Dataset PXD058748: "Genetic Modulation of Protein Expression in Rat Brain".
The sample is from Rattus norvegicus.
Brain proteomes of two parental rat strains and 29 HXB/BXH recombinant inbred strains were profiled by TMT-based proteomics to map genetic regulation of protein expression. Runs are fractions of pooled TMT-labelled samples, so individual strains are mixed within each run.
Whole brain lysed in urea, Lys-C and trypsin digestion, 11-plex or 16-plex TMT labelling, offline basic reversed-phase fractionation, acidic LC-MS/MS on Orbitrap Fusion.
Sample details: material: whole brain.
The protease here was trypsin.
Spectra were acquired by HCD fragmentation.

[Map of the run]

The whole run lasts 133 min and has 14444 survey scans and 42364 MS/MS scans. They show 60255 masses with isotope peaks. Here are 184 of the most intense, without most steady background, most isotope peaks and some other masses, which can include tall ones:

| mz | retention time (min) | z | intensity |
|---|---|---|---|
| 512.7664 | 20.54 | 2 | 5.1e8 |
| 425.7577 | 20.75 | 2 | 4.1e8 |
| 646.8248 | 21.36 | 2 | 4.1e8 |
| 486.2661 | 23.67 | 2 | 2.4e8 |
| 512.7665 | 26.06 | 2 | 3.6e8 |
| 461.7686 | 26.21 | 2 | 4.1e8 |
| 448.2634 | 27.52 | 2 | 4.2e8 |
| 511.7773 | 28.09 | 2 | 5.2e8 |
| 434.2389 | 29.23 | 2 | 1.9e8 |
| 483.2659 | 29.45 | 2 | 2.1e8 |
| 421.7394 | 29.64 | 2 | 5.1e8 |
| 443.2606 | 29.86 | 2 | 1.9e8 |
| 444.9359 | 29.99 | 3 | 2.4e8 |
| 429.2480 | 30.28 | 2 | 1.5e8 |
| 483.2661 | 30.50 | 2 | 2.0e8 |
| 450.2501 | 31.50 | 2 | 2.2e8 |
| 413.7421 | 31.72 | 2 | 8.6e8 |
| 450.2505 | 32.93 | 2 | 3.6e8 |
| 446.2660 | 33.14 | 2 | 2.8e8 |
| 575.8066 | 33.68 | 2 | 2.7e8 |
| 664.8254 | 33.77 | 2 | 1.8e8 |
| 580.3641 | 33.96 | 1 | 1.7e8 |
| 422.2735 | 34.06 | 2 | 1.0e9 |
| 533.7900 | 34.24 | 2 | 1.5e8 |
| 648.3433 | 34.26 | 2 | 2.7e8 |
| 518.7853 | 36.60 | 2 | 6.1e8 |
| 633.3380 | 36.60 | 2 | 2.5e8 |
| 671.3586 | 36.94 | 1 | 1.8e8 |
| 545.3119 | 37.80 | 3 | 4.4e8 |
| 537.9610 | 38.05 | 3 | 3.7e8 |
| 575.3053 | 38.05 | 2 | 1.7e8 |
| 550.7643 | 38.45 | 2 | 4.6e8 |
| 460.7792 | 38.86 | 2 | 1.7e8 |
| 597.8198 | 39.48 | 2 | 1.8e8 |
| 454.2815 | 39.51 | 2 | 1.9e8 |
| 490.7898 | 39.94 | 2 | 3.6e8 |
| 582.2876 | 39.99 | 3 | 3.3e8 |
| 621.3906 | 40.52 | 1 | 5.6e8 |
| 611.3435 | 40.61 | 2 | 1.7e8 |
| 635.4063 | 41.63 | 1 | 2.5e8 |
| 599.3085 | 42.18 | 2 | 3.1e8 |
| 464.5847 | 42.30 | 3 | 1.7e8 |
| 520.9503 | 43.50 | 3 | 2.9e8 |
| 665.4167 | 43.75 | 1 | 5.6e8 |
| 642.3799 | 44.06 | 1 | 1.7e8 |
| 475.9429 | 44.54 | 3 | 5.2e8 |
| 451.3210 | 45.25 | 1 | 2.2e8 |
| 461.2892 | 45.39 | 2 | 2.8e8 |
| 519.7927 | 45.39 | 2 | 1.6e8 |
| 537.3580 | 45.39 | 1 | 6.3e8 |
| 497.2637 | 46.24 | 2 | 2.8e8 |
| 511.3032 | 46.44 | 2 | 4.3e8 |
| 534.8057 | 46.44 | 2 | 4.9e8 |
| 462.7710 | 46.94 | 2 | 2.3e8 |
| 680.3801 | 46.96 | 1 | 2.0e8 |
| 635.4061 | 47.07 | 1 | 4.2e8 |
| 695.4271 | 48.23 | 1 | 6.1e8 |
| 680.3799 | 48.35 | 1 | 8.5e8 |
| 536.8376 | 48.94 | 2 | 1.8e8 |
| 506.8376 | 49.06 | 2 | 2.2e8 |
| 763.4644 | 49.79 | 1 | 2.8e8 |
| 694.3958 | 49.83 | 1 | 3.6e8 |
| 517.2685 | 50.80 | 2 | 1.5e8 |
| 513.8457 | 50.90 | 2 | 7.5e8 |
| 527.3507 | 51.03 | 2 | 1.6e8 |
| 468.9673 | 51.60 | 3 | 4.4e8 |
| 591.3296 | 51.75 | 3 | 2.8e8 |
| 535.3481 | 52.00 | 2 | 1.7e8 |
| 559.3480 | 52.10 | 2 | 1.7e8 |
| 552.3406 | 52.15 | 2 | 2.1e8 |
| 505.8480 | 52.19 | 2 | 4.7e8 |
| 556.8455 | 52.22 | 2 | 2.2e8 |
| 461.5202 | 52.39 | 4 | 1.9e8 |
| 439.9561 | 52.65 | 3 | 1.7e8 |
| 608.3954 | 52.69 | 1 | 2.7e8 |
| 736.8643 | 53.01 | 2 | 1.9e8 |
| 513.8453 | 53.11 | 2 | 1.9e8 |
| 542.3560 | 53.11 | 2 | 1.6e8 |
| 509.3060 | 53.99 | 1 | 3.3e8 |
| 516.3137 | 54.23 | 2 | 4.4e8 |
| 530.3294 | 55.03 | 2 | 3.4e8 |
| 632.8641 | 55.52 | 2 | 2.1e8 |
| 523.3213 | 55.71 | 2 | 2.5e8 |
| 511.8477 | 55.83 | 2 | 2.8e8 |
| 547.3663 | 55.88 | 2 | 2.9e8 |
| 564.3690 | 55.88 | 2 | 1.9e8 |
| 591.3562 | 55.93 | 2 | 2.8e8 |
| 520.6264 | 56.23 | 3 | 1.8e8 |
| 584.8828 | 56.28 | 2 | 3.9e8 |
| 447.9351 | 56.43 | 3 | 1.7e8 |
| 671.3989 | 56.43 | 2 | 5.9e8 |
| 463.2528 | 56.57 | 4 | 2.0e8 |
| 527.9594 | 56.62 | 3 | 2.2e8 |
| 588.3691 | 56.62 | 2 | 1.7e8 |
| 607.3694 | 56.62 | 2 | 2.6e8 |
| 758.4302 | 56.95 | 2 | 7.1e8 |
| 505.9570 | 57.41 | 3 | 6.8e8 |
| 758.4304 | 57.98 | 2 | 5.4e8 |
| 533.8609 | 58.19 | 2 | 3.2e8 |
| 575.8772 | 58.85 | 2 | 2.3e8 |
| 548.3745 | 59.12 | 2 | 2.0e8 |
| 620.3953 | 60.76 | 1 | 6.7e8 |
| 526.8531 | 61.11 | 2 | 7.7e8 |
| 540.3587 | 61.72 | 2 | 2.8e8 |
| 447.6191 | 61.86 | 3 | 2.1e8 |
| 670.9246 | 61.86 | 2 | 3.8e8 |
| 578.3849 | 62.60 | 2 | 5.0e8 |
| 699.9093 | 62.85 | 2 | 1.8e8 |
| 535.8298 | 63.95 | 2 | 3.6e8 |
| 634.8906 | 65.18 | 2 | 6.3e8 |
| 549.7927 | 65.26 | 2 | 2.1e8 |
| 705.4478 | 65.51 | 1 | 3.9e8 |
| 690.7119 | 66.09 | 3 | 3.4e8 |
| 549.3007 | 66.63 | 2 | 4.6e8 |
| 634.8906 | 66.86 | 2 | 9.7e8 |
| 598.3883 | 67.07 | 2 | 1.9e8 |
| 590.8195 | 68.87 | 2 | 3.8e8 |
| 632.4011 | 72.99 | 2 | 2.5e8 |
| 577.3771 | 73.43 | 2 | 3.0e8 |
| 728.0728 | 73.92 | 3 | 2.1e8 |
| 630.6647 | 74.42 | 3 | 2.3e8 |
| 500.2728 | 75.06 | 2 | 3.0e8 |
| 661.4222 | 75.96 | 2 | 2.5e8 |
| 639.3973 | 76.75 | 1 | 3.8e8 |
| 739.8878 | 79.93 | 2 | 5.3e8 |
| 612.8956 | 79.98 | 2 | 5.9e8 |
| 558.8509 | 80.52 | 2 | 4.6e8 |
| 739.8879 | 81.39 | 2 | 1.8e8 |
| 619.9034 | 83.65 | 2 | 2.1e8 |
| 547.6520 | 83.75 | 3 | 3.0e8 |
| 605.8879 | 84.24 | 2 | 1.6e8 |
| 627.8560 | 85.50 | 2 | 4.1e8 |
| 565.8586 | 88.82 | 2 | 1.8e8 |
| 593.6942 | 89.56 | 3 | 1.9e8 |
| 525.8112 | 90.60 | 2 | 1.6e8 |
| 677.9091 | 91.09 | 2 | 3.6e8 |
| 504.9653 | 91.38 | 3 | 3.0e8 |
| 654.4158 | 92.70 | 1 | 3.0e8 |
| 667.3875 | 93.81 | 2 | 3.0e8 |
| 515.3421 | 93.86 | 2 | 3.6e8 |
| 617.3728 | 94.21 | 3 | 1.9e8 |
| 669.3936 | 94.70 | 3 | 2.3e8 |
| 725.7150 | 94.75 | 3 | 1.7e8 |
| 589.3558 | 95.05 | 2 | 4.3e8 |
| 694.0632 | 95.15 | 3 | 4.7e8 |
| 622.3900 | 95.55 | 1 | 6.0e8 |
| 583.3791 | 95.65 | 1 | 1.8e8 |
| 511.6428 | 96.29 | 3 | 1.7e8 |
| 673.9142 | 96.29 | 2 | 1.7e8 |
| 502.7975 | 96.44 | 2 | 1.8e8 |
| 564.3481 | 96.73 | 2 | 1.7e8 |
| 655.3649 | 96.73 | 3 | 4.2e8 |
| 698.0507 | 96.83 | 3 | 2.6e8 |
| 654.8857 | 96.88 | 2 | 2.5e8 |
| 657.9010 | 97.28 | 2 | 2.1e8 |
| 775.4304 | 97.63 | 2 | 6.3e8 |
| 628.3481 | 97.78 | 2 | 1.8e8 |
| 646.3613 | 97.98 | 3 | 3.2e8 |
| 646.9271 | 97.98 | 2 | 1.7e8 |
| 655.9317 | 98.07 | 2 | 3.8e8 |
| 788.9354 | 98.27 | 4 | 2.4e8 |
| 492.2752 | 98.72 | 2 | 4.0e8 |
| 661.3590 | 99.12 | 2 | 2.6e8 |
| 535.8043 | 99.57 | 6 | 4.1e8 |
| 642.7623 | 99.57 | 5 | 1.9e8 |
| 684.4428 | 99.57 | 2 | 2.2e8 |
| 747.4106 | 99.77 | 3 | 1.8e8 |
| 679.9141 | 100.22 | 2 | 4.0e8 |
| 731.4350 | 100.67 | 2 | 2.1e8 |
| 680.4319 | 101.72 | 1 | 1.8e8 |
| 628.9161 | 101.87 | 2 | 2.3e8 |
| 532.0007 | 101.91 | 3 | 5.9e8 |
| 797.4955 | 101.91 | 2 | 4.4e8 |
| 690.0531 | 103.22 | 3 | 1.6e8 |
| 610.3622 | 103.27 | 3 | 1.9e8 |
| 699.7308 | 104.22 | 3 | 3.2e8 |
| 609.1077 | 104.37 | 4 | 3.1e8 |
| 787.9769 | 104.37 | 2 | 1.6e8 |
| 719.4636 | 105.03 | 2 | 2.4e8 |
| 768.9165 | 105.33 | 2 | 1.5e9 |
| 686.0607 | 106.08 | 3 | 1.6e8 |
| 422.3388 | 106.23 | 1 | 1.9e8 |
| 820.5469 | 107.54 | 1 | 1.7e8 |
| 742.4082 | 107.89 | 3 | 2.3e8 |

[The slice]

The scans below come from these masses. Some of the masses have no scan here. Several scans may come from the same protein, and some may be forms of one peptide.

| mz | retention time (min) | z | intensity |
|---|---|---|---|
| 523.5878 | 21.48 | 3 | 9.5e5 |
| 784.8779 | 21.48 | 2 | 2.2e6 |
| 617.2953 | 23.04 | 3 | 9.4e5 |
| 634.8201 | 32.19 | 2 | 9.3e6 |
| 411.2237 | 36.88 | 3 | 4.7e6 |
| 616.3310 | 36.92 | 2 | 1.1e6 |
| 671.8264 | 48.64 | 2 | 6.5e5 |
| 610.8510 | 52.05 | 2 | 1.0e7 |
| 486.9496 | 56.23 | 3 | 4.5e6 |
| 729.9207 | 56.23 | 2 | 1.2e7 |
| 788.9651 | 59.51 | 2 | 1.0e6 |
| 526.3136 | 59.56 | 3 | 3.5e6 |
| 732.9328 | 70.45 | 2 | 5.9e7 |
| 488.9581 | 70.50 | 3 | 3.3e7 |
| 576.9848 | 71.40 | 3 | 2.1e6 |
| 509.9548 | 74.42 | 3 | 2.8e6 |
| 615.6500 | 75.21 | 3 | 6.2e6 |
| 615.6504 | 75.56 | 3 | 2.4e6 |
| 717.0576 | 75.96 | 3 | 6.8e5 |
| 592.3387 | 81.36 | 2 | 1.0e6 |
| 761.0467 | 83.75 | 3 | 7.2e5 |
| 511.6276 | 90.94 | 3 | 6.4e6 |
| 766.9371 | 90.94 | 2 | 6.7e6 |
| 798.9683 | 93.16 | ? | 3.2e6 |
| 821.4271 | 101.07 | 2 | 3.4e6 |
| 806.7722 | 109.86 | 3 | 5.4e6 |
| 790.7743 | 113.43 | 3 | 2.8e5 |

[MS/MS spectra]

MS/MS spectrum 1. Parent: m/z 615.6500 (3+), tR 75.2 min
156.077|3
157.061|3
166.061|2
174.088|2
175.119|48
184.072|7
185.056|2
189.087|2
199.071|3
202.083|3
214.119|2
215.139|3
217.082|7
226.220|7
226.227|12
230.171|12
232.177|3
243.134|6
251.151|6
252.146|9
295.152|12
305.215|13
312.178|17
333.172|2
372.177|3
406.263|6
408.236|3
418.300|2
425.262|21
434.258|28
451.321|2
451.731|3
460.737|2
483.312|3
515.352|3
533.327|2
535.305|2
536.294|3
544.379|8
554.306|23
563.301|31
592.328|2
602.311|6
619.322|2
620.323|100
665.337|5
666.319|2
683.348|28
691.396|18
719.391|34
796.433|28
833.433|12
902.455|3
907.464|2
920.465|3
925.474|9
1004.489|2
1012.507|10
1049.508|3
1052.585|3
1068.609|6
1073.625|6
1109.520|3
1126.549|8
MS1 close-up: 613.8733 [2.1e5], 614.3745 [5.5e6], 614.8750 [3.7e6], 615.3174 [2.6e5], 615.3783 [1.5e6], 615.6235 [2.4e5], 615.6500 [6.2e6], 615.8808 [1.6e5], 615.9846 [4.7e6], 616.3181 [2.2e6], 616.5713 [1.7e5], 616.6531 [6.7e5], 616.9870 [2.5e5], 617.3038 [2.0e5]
Match: [+304.2071]-EEGVNSELEELHR 0.99
Source protein: Rab11 family-interacting protein 5 (Rab11fip5, A0A0G2K1W1)
Marked peaks: 174.088 [internal NS-CO], 175.119 [y1], 184.072 [internal NS-H2O], 189.087 [internal SE-CO], 199.071 [internal SE-H2O], 202.083 [internal NS], 214.119 [internal VN], 215.139 [internal EL-CO], 217.082 [internal SE], 243.134 [internal EL], 251.151 [internal LH], 295.152 [y2-NH3], 305.215 [tag ion], 312.178 [y2], 333.172 [y5-H2O++], 372.177 [internal ELE], 406.263 [a1], 408.236 [y3-NH3], 425.262 [y3], 434.258 [b1], 535.305 [a2], 536.294 [y4-H2O], 554.306 [y4], 563.301 [b2], 592.328 [a3], 602.311 [b3-H2O], 620.323 [b3], 665.337 [y5-H2O], 666.319 [y5-NH3], 683.348 [y5], 691.396 [a4], 719.391 [b4], 796.433 [y6], 833.433 [b5], 902.455 [b6-H2O], 907.464 [y7-H2O], 920.465 [b6], 925.474 [y7], 1012.507 [y8], 1049.508 [b7], 1109.520 [y9-NH3], 1126.549 [y9]

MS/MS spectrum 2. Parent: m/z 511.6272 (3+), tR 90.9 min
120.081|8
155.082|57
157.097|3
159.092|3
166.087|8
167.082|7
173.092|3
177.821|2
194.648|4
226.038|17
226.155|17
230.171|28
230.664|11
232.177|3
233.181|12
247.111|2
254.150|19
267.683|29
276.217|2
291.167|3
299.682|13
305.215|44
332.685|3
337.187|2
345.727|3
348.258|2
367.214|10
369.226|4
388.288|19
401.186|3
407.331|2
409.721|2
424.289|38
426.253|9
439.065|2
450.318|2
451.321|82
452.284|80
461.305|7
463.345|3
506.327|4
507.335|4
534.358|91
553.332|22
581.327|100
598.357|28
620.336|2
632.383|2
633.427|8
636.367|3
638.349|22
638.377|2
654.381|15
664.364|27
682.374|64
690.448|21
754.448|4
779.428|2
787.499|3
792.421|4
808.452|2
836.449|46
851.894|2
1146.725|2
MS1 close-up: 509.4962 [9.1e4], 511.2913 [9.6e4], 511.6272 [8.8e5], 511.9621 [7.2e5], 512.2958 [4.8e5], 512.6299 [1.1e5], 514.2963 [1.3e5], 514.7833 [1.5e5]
Match: [+304.2071]-FETPGVM[+15.9949]K[+304.2071] 0.99
Source protein: 2-oxoglutarate dehydrogenase-like, mitochondrial (Ogdhl, D3ZQD3)
Marked peaks: 120.081 [imm F], 155.082 [internal PG], 157.097 [internal GV], 247.111 [internal VM[+15.9949]], 254.150 [internal PGV], 267.683 [y2-CH4SO++], 291.167 [y2-NH3++], 299.682 [y2++], 305.215 [tag ion], 401.186 [internal PGVM[+15.9949]], 424.289 [a1], 426.253 [y5++], 451.321 [y1], 452.284 [b1], 534.358 [y2-CH4SO], 553.332 [a2], 581.327 [b2], 598.357 [y2], 633.427 [y3-CH4SO], 654.381 [a3], 664.364 [b3-H2O], 682.374 [b3], 690.448 [y4-CH4SO], 754.448 [y4], 779.428 [b4], 787.499 [y5-CH4SO], 808.452 [a5], 836.449 [b5]

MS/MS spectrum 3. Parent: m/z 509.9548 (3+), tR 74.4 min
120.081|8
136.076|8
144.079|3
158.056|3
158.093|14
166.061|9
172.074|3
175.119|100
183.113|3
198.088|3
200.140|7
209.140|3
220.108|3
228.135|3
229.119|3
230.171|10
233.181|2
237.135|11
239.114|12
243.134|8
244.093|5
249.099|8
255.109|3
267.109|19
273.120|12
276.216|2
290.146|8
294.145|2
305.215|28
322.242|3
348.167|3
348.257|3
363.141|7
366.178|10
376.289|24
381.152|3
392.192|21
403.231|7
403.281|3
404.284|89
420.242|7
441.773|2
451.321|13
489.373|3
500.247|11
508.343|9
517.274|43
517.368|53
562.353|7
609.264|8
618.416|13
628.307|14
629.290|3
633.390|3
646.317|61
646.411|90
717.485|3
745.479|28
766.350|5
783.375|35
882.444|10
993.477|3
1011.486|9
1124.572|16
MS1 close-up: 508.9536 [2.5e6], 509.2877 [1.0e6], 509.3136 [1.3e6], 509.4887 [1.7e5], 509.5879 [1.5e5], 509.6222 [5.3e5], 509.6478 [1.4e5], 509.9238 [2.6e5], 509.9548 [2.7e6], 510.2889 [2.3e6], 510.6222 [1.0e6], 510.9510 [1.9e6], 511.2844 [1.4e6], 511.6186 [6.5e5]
Match: [+304.2071]-VLEVHENLDR 0.99
Source protein: Coiled-coil domain containing 85C (Ccdc85c, A0A8I5YBH3)
Marked peaks: 158.093 [y1-NH3], 175.119 [y1], 200.140 [internal NL-CO], 209.140 [internal VH-CO], 228.135 [internal NL], 229.119 [internal EV], 237.135 [internal VH], 239.114 [internal HE-CO], 243.134 [internal LE], 244.093 [internal EN], 249.099 [internal HE-H2O], 267.109 [internal HE], 273.120 [y2-NH3], 290.146 [y2], 305.215 [tag ion], 348.167 [internal EVH-H2O], 363.141 [internal HEN-H2O], 366.178 [internal EVH], 376.289 [a1], 381.152 [internal HEN], 392.192 [y6++], 403.231 [y3], 404.284 [b1], 441.773 [b5++], 489.373 [a2], 500.247 [y4-NH3], 517.274 [y4], 517.368 [b2], 618.416 [a3], 628.307 [y5-H2O], 629.290 [y5-NH3], 646.317 [y5], 646.411 [b3], 717.485 [a4], 745.479 [b4], 766.350 [y6-NH3], 783.375 [y6], 882.444 [y7], 993.477 [y8-H2O], 1011.486 [y8], 1124.572 [y9]

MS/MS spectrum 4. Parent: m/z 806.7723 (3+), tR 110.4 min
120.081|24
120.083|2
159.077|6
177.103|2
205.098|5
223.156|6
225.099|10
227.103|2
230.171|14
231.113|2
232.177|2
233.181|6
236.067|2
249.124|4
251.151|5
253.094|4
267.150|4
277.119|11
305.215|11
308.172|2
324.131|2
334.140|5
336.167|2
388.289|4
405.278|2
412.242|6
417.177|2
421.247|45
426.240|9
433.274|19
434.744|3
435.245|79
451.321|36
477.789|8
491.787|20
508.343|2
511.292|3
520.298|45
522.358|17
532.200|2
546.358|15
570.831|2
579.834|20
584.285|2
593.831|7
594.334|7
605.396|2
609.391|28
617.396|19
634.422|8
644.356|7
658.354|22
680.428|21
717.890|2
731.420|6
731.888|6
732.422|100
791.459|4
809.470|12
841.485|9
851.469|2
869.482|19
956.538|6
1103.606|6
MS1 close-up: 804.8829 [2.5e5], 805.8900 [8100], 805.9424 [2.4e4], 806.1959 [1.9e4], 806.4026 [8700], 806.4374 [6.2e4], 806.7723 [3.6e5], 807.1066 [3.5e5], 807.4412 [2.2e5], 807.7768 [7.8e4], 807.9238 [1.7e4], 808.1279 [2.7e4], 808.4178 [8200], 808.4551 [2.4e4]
Match: [+304.2071]-QLADHLGFEFFEASAK[+304.2071] 0.99
Source protein: Ras-related protein Rab-3A (Rab3a, P63012)
Marked peaks: 120.081 [imm F], 159.077 [internal AS], 177.103 [internal GF-CO], 205.098 [internal GF], 223.156 [internal HL-CO], 225.099 [internal DH-CO], 249.124 [internal FE-CO], 251.151 [internal HL], 253.094 [internal DH], 277.119 [internal FE], 305.215 [tag ion], 308.172 [internal HLG], 324.131 [internal ADH], 334.140 [internal GFE], 405.278 [a1], 426.240 [b5-H2O++], 433.274 [b1], 435.245 [b5++], 451.321 [y1], 491.787 [b6++], 511.292 [b7-H2O++], 520.298 [b7++], 522.358 [y2], 546.358 [b2], 593.831 [b8++], 594.334 [b8++ iso1], 609.391 [y3], 617.396 [b3], 658.354 [b9++], 680.428 [y4], 731.888 [b10++], 732.422 [b4], 791.459 [y5-H2O], 809.470 [y5], 841.485 [a5], 851.469 [b5-H2O], 869.482 [b5], 956.538 [y6], 1103.606 [y7]

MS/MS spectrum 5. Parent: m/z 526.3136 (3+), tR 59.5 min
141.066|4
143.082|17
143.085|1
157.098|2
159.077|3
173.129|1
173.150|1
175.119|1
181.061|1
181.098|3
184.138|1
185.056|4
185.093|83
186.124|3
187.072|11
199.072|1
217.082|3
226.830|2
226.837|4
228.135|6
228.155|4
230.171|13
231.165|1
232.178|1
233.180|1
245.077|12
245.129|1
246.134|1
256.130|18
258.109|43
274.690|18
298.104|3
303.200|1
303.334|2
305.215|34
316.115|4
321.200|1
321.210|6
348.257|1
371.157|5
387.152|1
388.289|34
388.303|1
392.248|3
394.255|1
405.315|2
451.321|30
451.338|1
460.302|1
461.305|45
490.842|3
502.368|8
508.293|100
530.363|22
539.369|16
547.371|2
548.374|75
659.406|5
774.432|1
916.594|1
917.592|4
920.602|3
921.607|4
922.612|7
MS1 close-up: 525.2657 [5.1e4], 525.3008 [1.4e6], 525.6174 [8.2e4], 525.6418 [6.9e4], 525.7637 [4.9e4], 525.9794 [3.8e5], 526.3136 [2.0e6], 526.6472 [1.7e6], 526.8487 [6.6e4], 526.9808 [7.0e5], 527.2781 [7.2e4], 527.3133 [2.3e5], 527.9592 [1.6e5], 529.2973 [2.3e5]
Match: [+42.0106]-AAADEPK[+304.2071]PK[+304.2071] 0.99
Source protein: Adenosine kinase (Adk, Q64640)
Marked peaks: 157.098 [a2], 185.093 [b2], 228.135 [a3], 256.130 [b3], 258.109 [internal AAD], 274.690 [y2++], 298.104 [internal ADE-H2O], 305.215 [tag ion], 316.115 [internal ADE], 371.157 [b4], 387.152 [internal AADE], 451.321 [y1], 490.842 [y3++], 530.363 [y2-H2O], 539.369 [y4++], 548.374 [y2], 659.406 [internal EPK[+304.2071]], 774.432 [internal DEPK[+304.2071]]

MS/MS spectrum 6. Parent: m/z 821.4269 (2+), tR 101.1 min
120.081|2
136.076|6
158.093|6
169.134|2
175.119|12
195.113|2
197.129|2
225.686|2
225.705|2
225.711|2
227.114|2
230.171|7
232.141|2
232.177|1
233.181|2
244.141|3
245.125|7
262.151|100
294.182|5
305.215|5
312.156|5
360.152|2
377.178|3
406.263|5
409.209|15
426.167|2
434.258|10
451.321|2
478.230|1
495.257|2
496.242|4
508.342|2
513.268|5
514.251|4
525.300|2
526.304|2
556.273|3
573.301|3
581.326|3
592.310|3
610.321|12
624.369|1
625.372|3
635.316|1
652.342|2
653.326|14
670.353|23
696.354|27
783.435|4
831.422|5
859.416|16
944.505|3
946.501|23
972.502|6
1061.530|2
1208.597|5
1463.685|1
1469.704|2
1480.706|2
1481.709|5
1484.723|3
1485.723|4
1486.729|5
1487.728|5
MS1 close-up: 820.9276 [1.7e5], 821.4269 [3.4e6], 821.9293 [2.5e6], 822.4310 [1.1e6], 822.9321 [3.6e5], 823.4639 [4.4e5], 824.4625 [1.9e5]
Match: [+304.2071]-EFDYLPPVDSR 0.99
Source protein: ubiquitinyl hydrolase 1 (Usp24, A0A8I6A2B7)
Marked peaks: 120.081 [imm F], 136.076 [imm Y], 158.093 [y1-NH3], 169.134 [internal PV-CO], 175.119 [y1], 195.113 [internal PP], 197.129 [internal PV], 244.141 [y2-H2O], 245.125 [y2-NH3], 262.151 [y2], 294.182 [internal PPV], 305.215 [tag ion], 312.156 [internal PVD], 360.152 [y3-NH3], 377.178 [y3], 406.263 [a1], 409.209 [internal PPVD], 426.167 [internal FDY], 434.258 [b1], 496.242 [internal PPVDS], 556.273 [y5-NH3], 573.301 [y5], 581.326 [b2], 652.342 [y6-H2O], 653.326 [y6-NH3], 670.353 [y6], 696.354 [b3], 783.435 [y7], 831.422 [a4], 859.416 [b4], 944.505 [a5], 946.501 [y8], 972.502 [b5], 1061.530 [y9], 1208.597 [y10]

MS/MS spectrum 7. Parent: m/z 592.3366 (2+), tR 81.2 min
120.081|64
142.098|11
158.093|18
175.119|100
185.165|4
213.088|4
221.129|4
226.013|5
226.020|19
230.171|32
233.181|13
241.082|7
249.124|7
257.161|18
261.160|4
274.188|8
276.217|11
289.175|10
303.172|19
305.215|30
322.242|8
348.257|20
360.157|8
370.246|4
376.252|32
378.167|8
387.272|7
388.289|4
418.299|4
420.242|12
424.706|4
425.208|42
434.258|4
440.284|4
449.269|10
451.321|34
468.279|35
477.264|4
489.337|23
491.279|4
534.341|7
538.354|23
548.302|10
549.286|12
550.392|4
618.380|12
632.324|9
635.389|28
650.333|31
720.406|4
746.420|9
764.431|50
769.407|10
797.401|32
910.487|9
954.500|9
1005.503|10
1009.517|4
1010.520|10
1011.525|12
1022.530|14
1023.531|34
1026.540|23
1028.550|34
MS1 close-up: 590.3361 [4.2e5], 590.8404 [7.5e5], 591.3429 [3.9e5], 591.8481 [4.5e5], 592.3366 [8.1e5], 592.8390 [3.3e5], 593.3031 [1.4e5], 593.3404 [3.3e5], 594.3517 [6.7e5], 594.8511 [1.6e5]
Match: [+304.2071]-DETFLVR 0.99
Source protein: A-kinase anchoring protein 9 (Akap9, A0A0G2K548)
Marked peaks: 120.081 [imm F], 158.093 [y1-NH3], 175.119 [y1], 257.161 [y2-NH3], 274.188 [y2], 305.215 [tag ion], 360.157 [internal ETF-H2O], 370.246 [y3-NH3], 378.167 [internal ETF], 387.272 [y3], 420.242 [b1], 534.341 [y4], 549.286 [b2], 632.324 [b3-H2O], 635.389 [y5], 650.333 [b3], 746.420 [y6-H2O], 764.431 [y6], 769.407 [a4], 797.401 [b4], 910.487 [b5]

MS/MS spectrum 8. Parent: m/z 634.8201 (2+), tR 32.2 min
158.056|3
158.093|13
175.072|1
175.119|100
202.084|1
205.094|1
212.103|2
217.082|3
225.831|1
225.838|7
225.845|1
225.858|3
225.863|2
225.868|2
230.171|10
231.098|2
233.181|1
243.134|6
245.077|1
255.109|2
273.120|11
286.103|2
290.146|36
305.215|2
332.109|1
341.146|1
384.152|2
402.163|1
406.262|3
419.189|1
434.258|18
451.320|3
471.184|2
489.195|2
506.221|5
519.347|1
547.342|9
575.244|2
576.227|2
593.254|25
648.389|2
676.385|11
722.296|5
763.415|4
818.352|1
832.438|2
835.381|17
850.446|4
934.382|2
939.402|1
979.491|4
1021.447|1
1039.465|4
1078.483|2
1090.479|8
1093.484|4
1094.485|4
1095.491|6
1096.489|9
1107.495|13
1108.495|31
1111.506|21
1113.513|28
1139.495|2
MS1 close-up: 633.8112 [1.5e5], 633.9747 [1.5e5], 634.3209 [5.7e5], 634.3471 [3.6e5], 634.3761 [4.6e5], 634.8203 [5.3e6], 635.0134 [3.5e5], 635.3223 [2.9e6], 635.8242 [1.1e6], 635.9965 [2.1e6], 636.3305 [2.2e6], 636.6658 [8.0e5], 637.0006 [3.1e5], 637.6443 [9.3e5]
Match: [+304.2071]-ELESSEDR 0.99
Source protein: Leucine zipper protein 1 (Luzp1, Q9ESV1)
Marked peaks: 158.093 [y1-NH3], 175.072 [internal SS], 175.119 [y1], 217.082 [internal ES], 243.134 [internal LE], 245.077 [internal ED], 273.120 [y2-NH3], 290.146 [y2], 305.215 [tag ion], 332.109 [internal SED], 402.163 [y3-NH3], 406.262 [a1], 419.189 [y3], 434.258 [b1], 489.195 [y4-NH3], 506.221 [y4], 519.347 [a2], 547.342 [b2], 575.244 [y5-H2O], 576.227 [y5-NH3], 593.254 [y5], 648.389 [a3], 676.385 [b3], 722.296 [y6], 763.415 [b4], 818.352 [y7-NH3], 832.438 [b5-H2O], 835.381 [y7], 850.446 [b5], 979.491 [b6]

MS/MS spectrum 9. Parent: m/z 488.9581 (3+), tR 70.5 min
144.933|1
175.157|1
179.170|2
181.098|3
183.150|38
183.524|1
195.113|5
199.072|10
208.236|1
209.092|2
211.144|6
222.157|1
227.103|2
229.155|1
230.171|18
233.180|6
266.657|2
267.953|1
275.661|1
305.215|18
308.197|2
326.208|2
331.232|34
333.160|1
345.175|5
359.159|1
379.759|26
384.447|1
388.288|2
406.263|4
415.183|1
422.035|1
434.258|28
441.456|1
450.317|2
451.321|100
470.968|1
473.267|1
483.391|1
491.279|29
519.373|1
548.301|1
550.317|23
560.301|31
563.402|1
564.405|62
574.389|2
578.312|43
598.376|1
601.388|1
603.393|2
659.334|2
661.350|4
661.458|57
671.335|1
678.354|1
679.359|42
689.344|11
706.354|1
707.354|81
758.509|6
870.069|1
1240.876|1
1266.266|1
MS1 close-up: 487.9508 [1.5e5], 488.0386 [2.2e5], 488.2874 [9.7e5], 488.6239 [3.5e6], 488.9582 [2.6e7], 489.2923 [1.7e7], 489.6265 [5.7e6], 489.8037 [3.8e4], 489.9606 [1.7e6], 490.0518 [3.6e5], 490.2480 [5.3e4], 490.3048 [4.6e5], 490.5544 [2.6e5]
Match: [+304.2071]-EGSEPPLK[+304.2071] 0.99
Source protein: Cell adhesion molecule 3 (Cadm3, Q1WIM3)
Marked peaks: 183.150 [internal PL-CO], 195.113 [internal PP], 209.092 [internal EP-H2O], 211.144 [internal PL], 227.103 [internal EP], 305.215 [tag ion], 308.197 [internal PPL], 331.232 [y3++], 379.759 [y4++], 406.263 [a1], 434.258 [b1], 451.321 [y1], 473.267 [b2-H2O], 491.279 [b2], 550.317 [a3], 560.301 [b3-H2O], 564.405 [y2], 578.312 [b3], 661.458 [y3], 679.359 [a4], 689.344 [b4-H2O], 707.354 [b4], 758.509 [y4]

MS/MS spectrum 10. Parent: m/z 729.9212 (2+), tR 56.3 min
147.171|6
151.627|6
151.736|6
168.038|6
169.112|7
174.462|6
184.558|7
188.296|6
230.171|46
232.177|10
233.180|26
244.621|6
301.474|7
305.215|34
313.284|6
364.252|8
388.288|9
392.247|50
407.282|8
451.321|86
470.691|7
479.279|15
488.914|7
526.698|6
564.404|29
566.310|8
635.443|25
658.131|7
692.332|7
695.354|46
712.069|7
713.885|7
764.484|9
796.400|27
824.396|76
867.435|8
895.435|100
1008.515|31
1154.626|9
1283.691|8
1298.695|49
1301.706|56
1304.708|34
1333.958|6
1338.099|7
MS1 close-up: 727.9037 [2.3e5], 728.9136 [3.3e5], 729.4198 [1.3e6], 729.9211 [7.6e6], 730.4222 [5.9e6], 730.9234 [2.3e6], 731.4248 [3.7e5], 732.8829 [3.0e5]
Match: [+304.2071]-SSSEEALK[+304.2071] 0.99
Source protein: Anamorsin (Ciapin1, Q5XID1)
Marked peaks: 305.215 [tag ion], 364.252 [a1], 392.247 [b1], 451.321 [y1], 479.279 [b2], 564.404 [y2], 566.310 [b3], 635.443 [y3], 695.354 [b4], 764.484 [y4], 796.400 [a5], 824.396 [b5], 867.435 [a6], 895.435 [b6], 1008.515 [b7]

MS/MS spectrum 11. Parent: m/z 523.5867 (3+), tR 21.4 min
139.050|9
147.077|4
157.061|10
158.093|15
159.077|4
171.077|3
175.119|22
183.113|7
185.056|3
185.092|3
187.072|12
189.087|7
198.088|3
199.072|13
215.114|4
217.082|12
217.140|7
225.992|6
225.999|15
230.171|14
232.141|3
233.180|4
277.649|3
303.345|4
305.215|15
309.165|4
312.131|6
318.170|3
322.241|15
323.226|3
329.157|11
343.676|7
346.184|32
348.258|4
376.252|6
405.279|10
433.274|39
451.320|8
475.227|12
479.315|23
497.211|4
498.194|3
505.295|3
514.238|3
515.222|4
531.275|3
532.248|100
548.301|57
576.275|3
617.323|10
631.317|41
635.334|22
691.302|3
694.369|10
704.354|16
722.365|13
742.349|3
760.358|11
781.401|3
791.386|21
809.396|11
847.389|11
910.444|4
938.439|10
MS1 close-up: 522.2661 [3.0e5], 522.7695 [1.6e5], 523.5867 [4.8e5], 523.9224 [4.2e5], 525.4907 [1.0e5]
Match: [+304.2071]-QDSSSEVGENGR 0.99
Source protein: ubiquitinyl hydrolase 1 (Usp24, A0A8I6A2B7)
Marked peaks: 158.093 [y1-NH3], 159.077 [internal GE-CO], 175.119 [y1], 187.072 [internal GE], 189.087 [internal SE-CO], 199.072 [internal SE-H2O], 215.114 [y2-NH3], 217.082 [internal SE], 232.141 [y2], 305.215 [tag ion], 329.157 [y3-NH3], 346.184 [y3], 405.279 [a1], 433.274 [b1], 475.227 [y4], 514.238 [y5-H2O], 515.222 [y5-NH3], 531.275 [b2-NH3], 532.248 [y5], 548.301 [b2], 617.323 [b3-H2O], 631.317 [y6], 635.334 [b3], 694.369 [a4], 704.354 [b4-H2O], 722.365 [b4], 742.349 [y7-H2O], 760.358 [y7], 781.401 [a5], 791.386 [b5-H2O], 809.396 [b5], 847.389 [y8], 910.444 [a6], 938.439 [b6]

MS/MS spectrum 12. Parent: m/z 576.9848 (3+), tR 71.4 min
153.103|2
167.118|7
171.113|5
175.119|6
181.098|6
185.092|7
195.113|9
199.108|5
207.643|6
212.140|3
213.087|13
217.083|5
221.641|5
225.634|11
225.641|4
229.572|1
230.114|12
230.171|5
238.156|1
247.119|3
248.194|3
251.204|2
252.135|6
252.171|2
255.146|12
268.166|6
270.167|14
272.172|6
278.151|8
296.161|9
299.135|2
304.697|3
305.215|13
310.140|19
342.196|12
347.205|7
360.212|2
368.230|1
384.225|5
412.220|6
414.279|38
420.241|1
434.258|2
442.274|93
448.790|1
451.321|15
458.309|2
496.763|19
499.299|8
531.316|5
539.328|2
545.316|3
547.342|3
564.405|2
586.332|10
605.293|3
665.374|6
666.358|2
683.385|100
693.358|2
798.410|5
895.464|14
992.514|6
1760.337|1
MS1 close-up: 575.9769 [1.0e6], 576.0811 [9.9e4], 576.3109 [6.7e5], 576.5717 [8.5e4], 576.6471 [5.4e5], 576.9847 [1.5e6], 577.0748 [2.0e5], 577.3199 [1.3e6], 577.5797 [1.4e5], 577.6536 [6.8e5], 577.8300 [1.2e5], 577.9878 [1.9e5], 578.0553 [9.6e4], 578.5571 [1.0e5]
Match: [+304.2071]-HPPTPPDPSGGLPR 0.99
Source protein: Gamma-aminobutyric acid type B receptor subunit 1 (Gabbr1, Q9Z0U4)
Marked peaks: 167.118 [internal PP-CO], 171.113 [internal GL], 175.119 [y1], 181.098 [internal PT-H2O], 185.092 [internal PS], 195.113 [internal PP], 199.108 [internal PT], 213.087 [internal PD], 221.641 [b1++], 255.146 [y2-NH3], 268.166 [internal GLP], 270.167 [b2++], 272.172 [y2], 278.151 [internal PPT-H2O], 296.161 [internal PPT], 299.135 [internal PSGG], 305.215 [tag ion], 310.140 [internal PPD], 342.196 [y7++], 360.212 [b4-H2O++], 368.230 [y3-NH3], 412.220 [internal PSGGL], 414.279 [a1], 442.274 [b1], 496.763 [y10++], 499.299 [y5], 539.328 [b2], 586.332 [y6], 605.293 [internal PPTPPD], 665.374 [y7-H2O], 666.358 [y7-NH3], 683.385 [y7], 798.410 [y8], 895.464 [y9], 992.514 [y10]

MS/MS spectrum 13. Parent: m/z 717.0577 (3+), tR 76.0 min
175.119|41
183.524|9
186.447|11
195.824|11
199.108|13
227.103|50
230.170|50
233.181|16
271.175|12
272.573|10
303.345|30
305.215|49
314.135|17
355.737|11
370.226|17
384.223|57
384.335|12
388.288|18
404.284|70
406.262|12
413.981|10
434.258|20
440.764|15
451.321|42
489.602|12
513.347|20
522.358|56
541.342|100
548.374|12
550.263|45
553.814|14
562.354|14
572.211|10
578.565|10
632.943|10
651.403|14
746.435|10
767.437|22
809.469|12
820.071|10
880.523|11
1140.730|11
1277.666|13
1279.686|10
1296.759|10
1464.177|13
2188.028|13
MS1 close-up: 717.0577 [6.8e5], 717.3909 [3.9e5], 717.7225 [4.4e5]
Match: [+304.2071]-VHPEIPESM[+15.9949]SAEAK[+304.2071] 0.99
Source protein: mitogen-activated protein kinase kinase kinase (Map3k5, A0A8I6AEL0)
Marked peaks: 199.108 [internal PE-CO], 227.103 [internal PE], 271.175 [b2++], 305.215 [tag ion], 314.135 [internal PES], 384.223 [b4++], 404.284 [b1], 440.764 [b5++], 451.321 [y1], 513.347 [a2], 522.358 [y2], 541.342 [b2], 553.814 [b7++], 651.403 [y3], 767.437 [b4], 809.469 [y5], 880.523 [b5]

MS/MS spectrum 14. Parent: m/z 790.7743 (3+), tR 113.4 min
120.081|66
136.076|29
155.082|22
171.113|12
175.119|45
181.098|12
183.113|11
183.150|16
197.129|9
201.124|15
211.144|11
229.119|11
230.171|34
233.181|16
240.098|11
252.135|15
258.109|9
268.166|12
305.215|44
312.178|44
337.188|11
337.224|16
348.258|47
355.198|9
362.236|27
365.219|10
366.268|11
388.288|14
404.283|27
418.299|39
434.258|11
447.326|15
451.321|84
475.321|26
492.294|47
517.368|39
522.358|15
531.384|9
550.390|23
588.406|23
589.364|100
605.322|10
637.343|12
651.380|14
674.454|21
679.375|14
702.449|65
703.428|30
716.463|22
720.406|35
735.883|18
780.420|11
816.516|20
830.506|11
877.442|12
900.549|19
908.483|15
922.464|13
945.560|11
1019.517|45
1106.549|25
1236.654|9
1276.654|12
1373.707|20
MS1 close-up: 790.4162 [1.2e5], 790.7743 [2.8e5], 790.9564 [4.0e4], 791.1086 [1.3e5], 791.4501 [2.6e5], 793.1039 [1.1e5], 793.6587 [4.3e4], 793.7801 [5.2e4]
Match: [+304.2071]-GINLPTPPGLSPSDLDAFVR 0.99
Source protein: Coiled-coil and C2 domain-containing protein 1A (Cc2d1a, Q66HA5)
Marked peaks: 120.081 [imm F], 175.119 [y1], 252.135 [internal PPG], 268.166 [internal PGL], 305.215 [tag ion], 355.198 [internal PGLS], 362.236 [b1], 365.219 [internal PPGL], 447.326 [a2], 475.321 [b2], 492.294 [y4], 589.364 [b3], 674.454 [a4], 702.449 [b4], 720.406 [y6], 735.883 [y14++], 900.549 [b6], 922.464 [y8], 1019.517 [y9], 1106.549 [y10], 1276.654 [y12], 1373.707 [y13]

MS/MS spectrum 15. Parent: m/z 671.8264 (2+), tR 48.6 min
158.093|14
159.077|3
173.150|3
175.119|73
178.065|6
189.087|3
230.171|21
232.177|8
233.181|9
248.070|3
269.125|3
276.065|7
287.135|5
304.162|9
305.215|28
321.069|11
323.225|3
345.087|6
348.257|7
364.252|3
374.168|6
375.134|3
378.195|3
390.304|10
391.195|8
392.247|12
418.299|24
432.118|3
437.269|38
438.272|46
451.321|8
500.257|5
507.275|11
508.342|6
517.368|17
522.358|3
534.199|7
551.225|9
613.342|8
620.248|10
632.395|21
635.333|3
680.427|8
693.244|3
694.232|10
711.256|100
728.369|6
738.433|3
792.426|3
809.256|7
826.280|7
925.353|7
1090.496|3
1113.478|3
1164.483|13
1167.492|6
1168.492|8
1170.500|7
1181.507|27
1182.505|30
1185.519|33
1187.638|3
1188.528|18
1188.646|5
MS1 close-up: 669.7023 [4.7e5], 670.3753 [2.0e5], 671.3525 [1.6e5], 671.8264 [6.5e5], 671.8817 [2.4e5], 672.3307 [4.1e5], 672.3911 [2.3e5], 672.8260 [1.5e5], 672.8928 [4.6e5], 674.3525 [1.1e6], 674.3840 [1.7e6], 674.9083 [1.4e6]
Match: [+304.2071]-LVDC[+57.0215]C[+57.0215]SER 0.99
Source protein: MAP kinase-activating death domain protein (Madd, O08873)
Marked peaks: 158.093 [y1-NH3], 175.119 [y1], 248.070 [internal C[+57.0215]S], 276.065 [internal DC[+57.0215]], 287.135 [y2-NH3], 304.162 [y2], 305.215 [tag ion], 321.069 [internal C[+57.0215]C[+57.0215]], 374.168 [y3-NH3], 375.134 [internal VDC[+57.0215]], 390.304 [a1], 391.195 [y3], 418.299 [b1], 517.368 [b2], 534.199 [y4-NH3], 551.225 [y4], 632.395 [b3], 693.244 [y5-H2O], 694.232 [y5-NH3], 711.256 [y5], 792.426 [b4], 809.256 [y6-NH3], 826.280 [y6], 925.353 [y7]

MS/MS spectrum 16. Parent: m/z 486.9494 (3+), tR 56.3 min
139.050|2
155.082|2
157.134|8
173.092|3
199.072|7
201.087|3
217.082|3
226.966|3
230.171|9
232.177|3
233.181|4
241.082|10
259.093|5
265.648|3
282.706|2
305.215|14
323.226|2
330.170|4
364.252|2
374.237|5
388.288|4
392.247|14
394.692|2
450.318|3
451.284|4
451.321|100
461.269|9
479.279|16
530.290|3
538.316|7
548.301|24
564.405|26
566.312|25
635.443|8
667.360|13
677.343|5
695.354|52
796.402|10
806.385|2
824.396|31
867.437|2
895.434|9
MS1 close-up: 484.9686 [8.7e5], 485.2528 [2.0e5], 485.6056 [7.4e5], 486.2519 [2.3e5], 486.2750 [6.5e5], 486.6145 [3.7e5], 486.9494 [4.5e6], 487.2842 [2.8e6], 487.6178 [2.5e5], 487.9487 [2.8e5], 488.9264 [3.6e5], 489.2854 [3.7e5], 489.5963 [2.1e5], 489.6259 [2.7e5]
Same neutral mass as scan 10, at another charge and at about the same time. Recurring here: scan 10's b2, b3, b4, b5, b6, y1, y2 and y3.
Match: [+304.2071]-SSSEEALK[+304.2071] 0.99
Source protein: Anamorsin (Ciapin1, Q5XID1)
Marked peaks: 173.092 [internal EA-CO], 199.072 [internal SE-H2O], 201.087 [internal EA], 217.082 [internal SE], 241.082 [internal EE-H2O], 259.093 [internal EE], 282.706 [y2++], 305.215 [tag ion], 364.252 [a1], 374.237 [y4-NH3++], 392.247 [b1], 451.284 [a2], 451.321 [y1], 461.269 [b2-H2O], 479.279 [b2], 538.316 [a3], 548.301 [b3-H2O], 564.405 [y2], 566.312 [b3], 635.443 [y3], 667.360 [a4], 677.343 [b4-H2O], 695.354 [b4], 796.402 [a5], 806.385 [b5-H2O], 824.396 [b5], 867.437 [a6], 895.434 [b6]

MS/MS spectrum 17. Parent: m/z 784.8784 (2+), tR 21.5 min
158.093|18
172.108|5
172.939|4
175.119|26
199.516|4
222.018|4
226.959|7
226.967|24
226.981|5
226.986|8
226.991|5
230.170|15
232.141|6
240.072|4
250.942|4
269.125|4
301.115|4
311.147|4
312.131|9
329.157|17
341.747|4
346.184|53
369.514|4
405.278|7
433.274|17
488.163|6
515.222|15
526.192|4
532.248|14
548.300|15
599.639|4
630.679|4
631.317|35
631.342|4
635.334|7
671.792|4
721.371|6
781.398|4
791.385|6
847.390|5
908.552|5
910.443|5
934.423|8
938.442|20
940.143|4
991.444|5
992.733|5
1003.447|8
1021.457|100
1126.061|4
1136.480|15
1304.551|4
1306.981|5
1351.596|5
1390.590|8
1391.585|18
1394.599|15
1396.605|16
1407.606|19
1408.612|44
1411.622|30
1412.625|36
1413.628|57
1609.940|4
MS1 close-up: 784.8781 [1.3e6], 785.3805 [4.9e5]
The same neutral mass as scan 11, in a different charge state and at about the same time. Recurring here: scan 11's b3, b6, y1, y2, y3, y5, y6 and y8.
Match: [+304.2071]-QDSSSEVGENGR 0.99
Source protein: ubiquitinyl hydrolase 1 (Usp24, A0A8I6A2B7)
Marked peaks: 158.093 [y1-NH3], 175.119 [y1], 232.141 [y2], 301.115 [internal GEN], 329.157 [y3-NH3], 346.184 [y3], 405.278 [a1], 433.274 [b1], 515.222 [y5-NH3], 532.248 [y5], 548.300 [b2], 631.317 [y6], 635.334 [b3], 791.385 [b5-H2O], 847.390 [y8], 910.443 [a6], 934.423 [y9], 938.442 [b6], 1003.447 [y10-H2O], 1021.457 [y10], 1136.480 [y11]

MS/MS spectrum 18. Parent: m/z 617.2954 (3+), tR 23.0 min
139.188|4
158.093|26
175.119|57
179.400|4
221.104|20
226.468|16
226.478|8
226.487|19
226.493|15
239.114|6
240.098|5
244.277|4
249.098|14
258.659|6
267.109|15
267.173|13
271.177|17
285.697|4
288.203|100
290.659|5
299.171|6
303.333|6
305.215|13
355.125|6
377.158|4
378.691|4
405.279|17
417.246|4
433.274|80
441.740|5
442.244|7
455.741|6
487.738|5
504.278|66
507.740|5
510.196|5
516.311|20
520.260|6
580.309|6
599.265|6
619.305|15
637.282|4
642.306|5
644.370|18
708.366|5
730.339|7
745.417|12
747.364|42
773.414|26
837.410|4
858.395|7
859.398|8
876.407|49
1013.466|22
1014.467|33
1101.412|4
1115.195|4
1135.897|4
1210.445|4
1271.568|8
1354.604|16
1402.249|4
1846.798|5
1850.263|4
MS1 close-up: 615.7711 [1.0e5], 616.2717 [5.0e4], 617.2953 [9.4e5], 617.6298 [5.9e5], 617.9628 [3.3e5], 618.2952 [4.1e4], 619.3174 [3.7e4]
Match: [+304.2071]-QM[+15.9949]QEHEQDSELR 0.99
Source protein: Serine/threonine-protein kinase TAO1 (Taok1, O88664)
Marked peaks: 158.093 [y1-NH3], 175.119 [y1], 239.114 [internal EH-CO], 249.098 [internal EH-H2O], 267.109 [internal EH], 271.177 [y2-NH3], 288.203 [y2], 305.215 [tag ion], 405.279 [a1], 417.246 [y3], 433.274 [b1], 487.738 [b5++], 504.278 [y4], 510.196 [internal HEQD], 516.311 [b2-CH4SO], 580.309 [b2], 619.305 [y5], 644.370 [b3-CH4SO], 708.366 [b3], 730.339 [y6-NH3], 747.364 [y6], 773.414 [b4-CH4SO], 837.410 [b4], 858.395 [y7-H2O], 876.407 [y7], 1013.466 [y8]

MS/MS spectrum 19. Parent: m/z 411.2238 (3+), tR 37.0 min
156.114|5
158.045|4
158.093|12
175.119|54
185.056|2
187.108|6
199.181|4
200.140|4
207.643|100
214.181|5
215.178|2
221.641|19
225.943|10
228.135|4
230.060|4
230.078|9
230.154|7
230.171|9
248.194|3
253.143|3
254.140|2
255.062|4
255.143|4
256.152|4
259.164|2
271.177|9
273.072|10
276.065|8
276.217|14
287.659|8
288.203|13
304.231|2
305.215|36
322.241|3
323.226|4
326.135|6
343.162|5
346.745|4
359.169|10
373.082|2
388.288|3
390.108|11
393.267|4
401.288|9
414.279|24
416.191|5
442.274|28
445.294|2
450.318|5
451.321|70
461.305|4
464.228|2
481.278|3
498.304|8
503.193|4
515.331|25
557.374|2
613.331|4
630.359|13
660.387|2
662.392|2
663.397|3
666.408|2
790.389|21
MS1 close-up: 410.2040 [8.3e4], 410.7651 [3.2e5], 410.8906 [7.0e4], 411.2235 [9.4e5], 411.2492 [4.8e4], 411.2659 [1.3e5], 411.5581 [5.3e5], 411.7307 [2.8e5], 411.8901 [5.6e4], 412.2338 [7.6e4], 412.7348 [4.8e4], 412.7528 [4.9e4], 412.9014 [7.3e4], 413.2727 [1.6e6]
Match: [+304.2071]-HC[+57.0215]DNLLR 0.99
Source protein: Acylglycerol kinase, mitochondrial (Agk, D3Z9L0)
Marked peaks: 158.093 [y1-NH3], 175.119 [y1], 221.641 [b1++], 271.177 [y2-NH3], 288.203 [y2], 305.215 [tag ion], 343.162 [internal DNL], 359.169 [b3++], 390.108 [internal C[+57.0215]DN], 401.288 [y3], 414.279 [a1], 416.191 [b4++], 442.274 [b1], 498.304 [y4-NH3], 503.193 [internal C[+57.0215]DNL], 515.331 [y4], 613.331 [y5-NH3], 630.359 [y5], 790.389 [y6]

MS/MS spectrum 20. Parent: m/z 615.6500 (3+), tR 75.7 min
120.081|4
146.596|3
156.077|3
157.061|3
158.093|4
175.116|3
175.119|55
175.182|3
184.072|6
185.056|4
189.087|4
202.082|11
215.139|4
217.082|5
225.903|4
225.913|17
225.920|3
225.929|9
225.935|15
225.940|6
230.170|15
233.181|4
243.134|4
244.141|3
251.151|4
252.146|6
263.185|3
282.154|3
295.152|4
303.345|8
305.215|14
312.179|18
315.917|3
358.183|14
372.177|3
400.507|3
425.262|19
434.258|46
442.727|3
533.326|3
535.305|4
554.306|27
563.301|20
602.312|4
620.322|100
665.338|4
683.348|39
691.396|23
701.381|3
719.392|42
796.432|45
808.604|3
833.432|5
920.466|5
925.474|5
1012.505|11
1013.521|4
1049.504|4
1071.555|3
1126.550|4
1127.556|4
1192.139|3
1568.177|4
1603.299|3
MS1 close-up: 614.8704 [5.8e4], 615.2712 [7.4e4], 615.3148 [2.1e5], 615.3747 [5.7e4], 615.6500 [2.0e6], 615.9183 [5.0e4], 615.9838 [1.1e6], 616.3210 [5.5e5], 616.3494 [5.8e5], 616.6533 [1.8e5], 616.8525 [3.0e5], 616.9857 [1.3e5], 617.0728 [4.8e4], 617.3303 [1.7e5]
The same precursor as scan 1 and at about the same time. Recurring here: scan 1's y2, y3, y4, y5, y6, y7, y8 and y9.
Match: [+304.2071]-EEGVNSELEELHR 0.99
Source protein: Rab11 family-interacting protein 5 (Rab11fip5, A0A0G2K1W1)
Marked peaks: 158.093 [y1-NH3], 175.119 [y1], 184.072 [internal NS-H2O], 189.087 [internal SE-CO], 202.082 [internal NS], 215.139 [internal EL-CO], 217.082 [internal SE], 243.134 [internal EL], 251.151 [internal LH], 295.152 [y2-NH3], 305.215 [tag ion], 312.179 [y2], 372.177 [internal ELE], 425.262 [y3], 434.258 [b1], 535.305 [a2], 554.306 [y4], 563.301 [b2], 602.312 [b3-H2O], 620.322 [b3], 665.338 [y5-H2O], 683.348 [y5], 691.396 [a4], 701.381 [b4-H2O], 719.392 [b4], 796.432 [y6], 833.432 [b5], 920.466 [b6], 925.474 [y7], 1012.505 [y8], 1049.504 [b7], 1126.550 [y9], 1127.556 [y9 iso1]

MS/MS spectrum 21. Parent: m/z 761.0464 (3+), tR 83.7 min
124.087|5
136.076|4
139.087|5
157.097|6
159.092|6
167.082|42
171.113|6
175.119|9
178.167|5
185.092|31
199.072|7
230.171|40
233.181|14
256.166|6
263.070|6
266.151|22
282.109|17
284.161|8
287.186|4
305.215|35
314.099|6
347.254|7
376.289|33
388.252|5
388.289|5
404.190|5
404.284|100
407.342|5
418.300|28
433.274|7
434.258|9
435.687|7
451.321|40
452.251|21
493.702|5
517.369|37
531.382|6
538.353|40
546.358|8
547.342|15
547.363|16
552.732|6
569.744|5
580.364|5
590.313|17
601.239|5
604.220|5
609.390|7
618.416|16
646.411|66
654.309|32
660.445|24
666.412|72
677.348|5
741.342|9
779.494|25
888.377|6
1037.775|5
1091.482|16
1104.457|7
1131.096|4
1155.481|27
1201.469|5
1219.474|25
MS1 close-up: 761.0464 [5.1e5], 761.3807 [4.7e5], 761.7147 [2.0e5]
Match: [+304.2071]-M[+15.9949]SDSM[+15.9949]DTDPSVLGASK[+304.2071] 0.99
Source protein: Ras-related protein Rab-3B (Rab3b, Q63941)
Marked peaks: 266.151 [internal PSV-H2O], 284.161 [internal PSV], 305.215 [tag ion], 451.321 [y1], 452.251 [b1], 538.353 [y2], 590.313 [b3-CH4SO], 609.390 [y3], 654.309 [b3], 666.412 [y4], 677.348 [b4-CH4SO], 741.342 [b4], 779.494 [y5], 888.377 [b5], 1104.457 [b7], 1155.481 [b8-CH4SO], 1201.469 [b8-H2O], 1219.474 [b8]

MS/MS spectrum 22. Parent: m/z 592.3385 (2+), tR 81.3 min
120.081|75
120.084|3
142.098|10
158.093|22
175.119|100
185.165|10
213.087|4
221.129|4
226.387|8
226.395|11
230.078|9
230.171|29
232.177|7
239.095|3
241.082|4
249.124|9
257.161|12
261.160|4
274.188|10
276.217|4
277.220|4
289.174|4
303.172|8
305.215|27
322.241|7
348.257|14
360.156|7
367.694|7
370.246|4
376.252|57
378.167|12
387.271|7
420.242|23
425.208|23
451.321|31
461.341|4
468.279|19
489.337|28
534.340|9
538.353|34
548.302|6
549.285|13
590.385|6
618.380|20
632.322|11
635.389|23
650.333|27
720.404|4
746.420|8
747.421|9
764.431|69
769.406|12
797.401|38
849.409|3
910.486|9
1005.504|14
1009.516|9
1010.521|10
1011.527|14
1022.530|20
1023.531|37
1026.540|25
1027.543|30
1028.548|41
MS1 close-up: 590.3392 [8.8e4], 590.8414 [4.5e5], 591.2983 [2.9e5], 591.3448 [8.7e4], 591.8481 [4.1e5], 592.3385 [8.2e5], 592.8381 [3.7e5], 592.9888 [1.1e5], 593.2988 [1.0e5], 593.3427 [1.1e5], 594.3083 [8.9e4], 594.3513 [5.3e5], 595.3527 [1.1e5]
The same precursor as scan 7 and at about the same time. Shared peaks include scan 7's b4, b5, y1, y2, y3, y4, y5 and y6.
Match: [+304.2071]-DETFLVR 0.99
Source protein: A-kinase anchoring protein 9 (Akap9, A0A0G2K548)
Marked peaks: 120.081 [imm F], 158.093 [y1-NH3], 175.119 [y1], 221.129 [internal TF-CO], 249.124 [internal TF], 257.161 [y2-NH3], 261.160 [internal FL], 274.188 [y2], 305.215 [tag ion], 360.156 [internal ETF-H2O], 370.246 [y3-NH3], 378.167 [internal ETF], 387.271 [y3], 420.242 [b1], 534.340 [y4], 549.285 [b2], 632.322 [b3-H2O], 635.389 [y5], 650.333 [b3], 746.420 [y6-H2O], 764.431 [y6], 769.406 [a4], 797.401 [b4], 910.486 [b5]

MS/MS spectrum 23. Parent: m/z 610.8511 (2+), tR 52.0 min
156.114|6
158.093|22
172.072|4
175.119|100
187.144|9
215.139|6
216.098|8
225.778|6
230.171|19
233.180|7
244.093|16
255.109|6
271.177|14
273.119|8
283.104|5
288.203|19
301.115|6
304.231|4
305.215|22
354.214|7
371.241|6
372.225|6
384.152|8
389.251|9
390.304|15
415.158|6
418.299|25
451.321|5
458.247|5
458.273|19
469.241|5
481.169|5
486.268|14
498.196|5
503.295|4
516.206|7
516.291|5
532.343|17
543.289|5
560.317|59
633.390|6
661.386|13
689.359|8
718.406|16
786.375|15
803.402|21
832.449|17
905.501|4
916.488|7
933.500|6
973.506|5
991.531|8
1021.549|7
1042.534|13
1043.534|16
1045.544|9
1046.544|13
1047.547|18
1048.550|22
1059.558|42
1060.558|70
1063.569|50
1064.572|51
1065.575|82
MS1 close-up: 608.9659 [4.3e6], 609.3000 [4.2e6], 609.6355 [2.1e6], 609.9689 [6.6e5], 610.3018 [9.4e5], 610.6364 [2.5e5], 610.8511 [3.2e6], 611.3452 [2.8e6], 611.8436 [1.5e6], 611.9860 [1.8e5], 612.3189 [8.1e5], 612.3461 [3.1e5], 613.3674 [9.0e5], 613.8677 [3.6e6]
Match: [+304.2071]-INEGNTLR 0.99
Source protein: protein-tyrosine-phosphatase (Ptprj, A0A0G2JXZ9)
Marked peaks: 158.093 [y1-NH3], 172.072 [internal GN], 175.119 [y1], 187.144 [internal TL-CO], 215.139 [internal TL], 216.098 [internal NT], 244.093 [internal NE], 255.109 [internal GNT-H2O], 271.177 [y2-NH3], 273.119 [internal GNT], 283.104 [internal NEG-H2O], 288.203 [y2], 301.115 [internal NEG], 305.215 [tag ion], 371.241 [y3-H2O], 372.225 [y3-NH3], 389.251 [y3], 390.304 [a1], 415.158 [internal NEGN], 418.299 [b1], 486.268 [y4-NH3], 503.295 [y4], 532.343 [b2], 543.289 [y5-NH3], 560.317 [y5], 633.390 [a3], 661.386 [b3], 689.359 [y6], 718.406 [b4], 786.375 [y7-NH3], 803.402 [y7], 832.449 [b5], 905.501 [a6], 933.500 [b6]

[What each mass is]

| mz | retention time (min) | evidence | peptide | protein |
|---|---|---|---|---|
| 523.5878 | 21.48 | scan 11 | [+304.2071]-QDSSSEVGENGR | Usp24 |
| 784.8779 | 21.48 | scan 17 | [+304.2071]-QDSSSEVGENGR | Usp24 |
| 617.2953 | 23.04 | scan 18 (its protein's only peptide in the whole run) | [+304.2071]-QM[+15.9949]QEHEQDSELR | Taok1 (rests on one peptide) |
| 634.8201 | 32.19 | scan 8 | [+304.2071]-ELESSEDR | Luzp1 |
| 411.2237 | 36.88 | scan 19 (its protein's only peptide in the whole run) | [+304.2071]-HC[+57.0215]DNLLR | Agk (rests on one peptide) |
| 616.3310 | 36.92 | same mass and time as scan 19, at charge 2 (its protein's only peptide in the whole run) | [+304.2071]-HC[+57.0215]DNLLR | Agk (rests on one peptide) |
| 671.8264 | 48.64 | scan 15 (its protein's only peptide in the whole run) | [+304.2071]-LVDC[+57.0215]C[+57.0215]SER | Madd (rests on one peptide) |
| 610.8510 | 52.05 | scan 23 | [+304.2071]-INEGNTLR | Ptprj |
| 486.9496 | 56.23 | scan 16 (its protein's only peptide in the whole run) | [+304.2071]-SSSEEALK[+304.2071] | Ciapin1 (rests on one peptide) |
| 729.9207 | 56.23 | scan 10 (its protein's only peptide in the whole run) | [+304.2071]-SSSEEALK[+304.2071] | Ciapin1 (rests on one peptide) |
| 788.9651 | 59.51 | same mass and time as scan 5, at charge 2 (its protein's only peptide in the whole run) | [+42.0106]-AAADEPK[+304.2071]PK[+304.2071] | Adk (rests on one peptide) |
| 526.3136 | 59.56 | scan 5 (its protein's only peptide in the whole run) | [+42.0106]-AAADEPK[+304.2071]PK[+304.2071] | Adk (rests on one peptide) |
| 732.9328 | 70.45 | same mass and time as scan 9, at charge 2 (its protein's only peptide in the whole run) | [+304.2071]-EGSEPPLK[+304.2071] | Cadm3 (rests on one peptide) |
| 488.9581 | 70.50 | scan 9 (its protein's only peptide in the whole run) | [+304.2071]-EGSEPPLK[+304.2071] | Cadm3 (rests on one peptide) |
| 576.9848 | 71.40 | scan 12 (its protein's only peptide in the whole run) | [+304.2071]-HPPTPPDPSGGLPR | Gabbr1 (rests on one peptide) |
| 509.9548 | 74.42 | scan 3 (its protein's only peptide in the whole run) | [+304.2071]-VLEVHENLDR | Ccdc85c (rests on one peptide) |
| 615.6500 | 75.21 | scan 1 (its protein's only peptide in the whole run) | [+304.2071]-EEGVNSELEELHR | Rab11fip5 (rests on one peptide) |
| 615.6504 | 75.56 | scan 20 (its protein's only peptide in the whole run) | [+304.2071]-EEGVNSELEELHR | Rab11fip5 (rests on one peptide) |
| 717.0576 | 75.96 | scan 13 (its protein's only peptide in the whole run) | [+304.2071]-VHPEIPESM[+15.9949]SAEAK[+304.2071] | Map3k5 (rests on one peptide) |
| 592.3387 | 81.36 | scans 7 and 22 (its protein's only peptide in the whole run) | [+304.2071]-DETFLVR | Akap9 (rests on one peptide) |
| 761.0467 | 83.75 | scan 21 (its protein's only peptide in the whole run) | [+304.2071]-M[+15.9949]SDSM[+15.9949]DTDPSVLGASK[+304.2071] | Rab3b (rests on one peptide) |
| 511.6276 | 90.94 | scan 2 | [+304.2071]-FETPGVM[+15.9949]K[+304.2071] | Ogdhl |
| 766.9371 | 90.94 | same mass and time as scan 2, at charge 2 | [+304.2071]-FETPGVM[+15.9949]K[+304.2071] | Ogdhl |
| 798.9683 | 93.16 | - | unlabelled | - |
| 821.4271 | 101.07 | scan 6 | [+304.2071]-EFDYLPPVDSR | Usp24 |
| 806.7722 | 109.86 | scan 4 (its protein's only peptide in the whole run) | [+304.2071]-QLADHLGFEFFEASAK[+304.2071] | Rab3a (rests on one peptide) |
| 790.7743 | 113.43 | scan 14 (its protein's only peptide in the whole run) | [+304.2071]-GINLPTPPGLSPSDLDAFVR | Cc2d1a (rests on one peptide) |

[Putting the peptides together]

- Scans 6, 11 and 17: 2 peptides of ubiquitinyl hydrolase 1 (Usp24, A0A8I6A2B7). These scans cover residues 1690-1700 and 1940-1951 of its 2637 residues.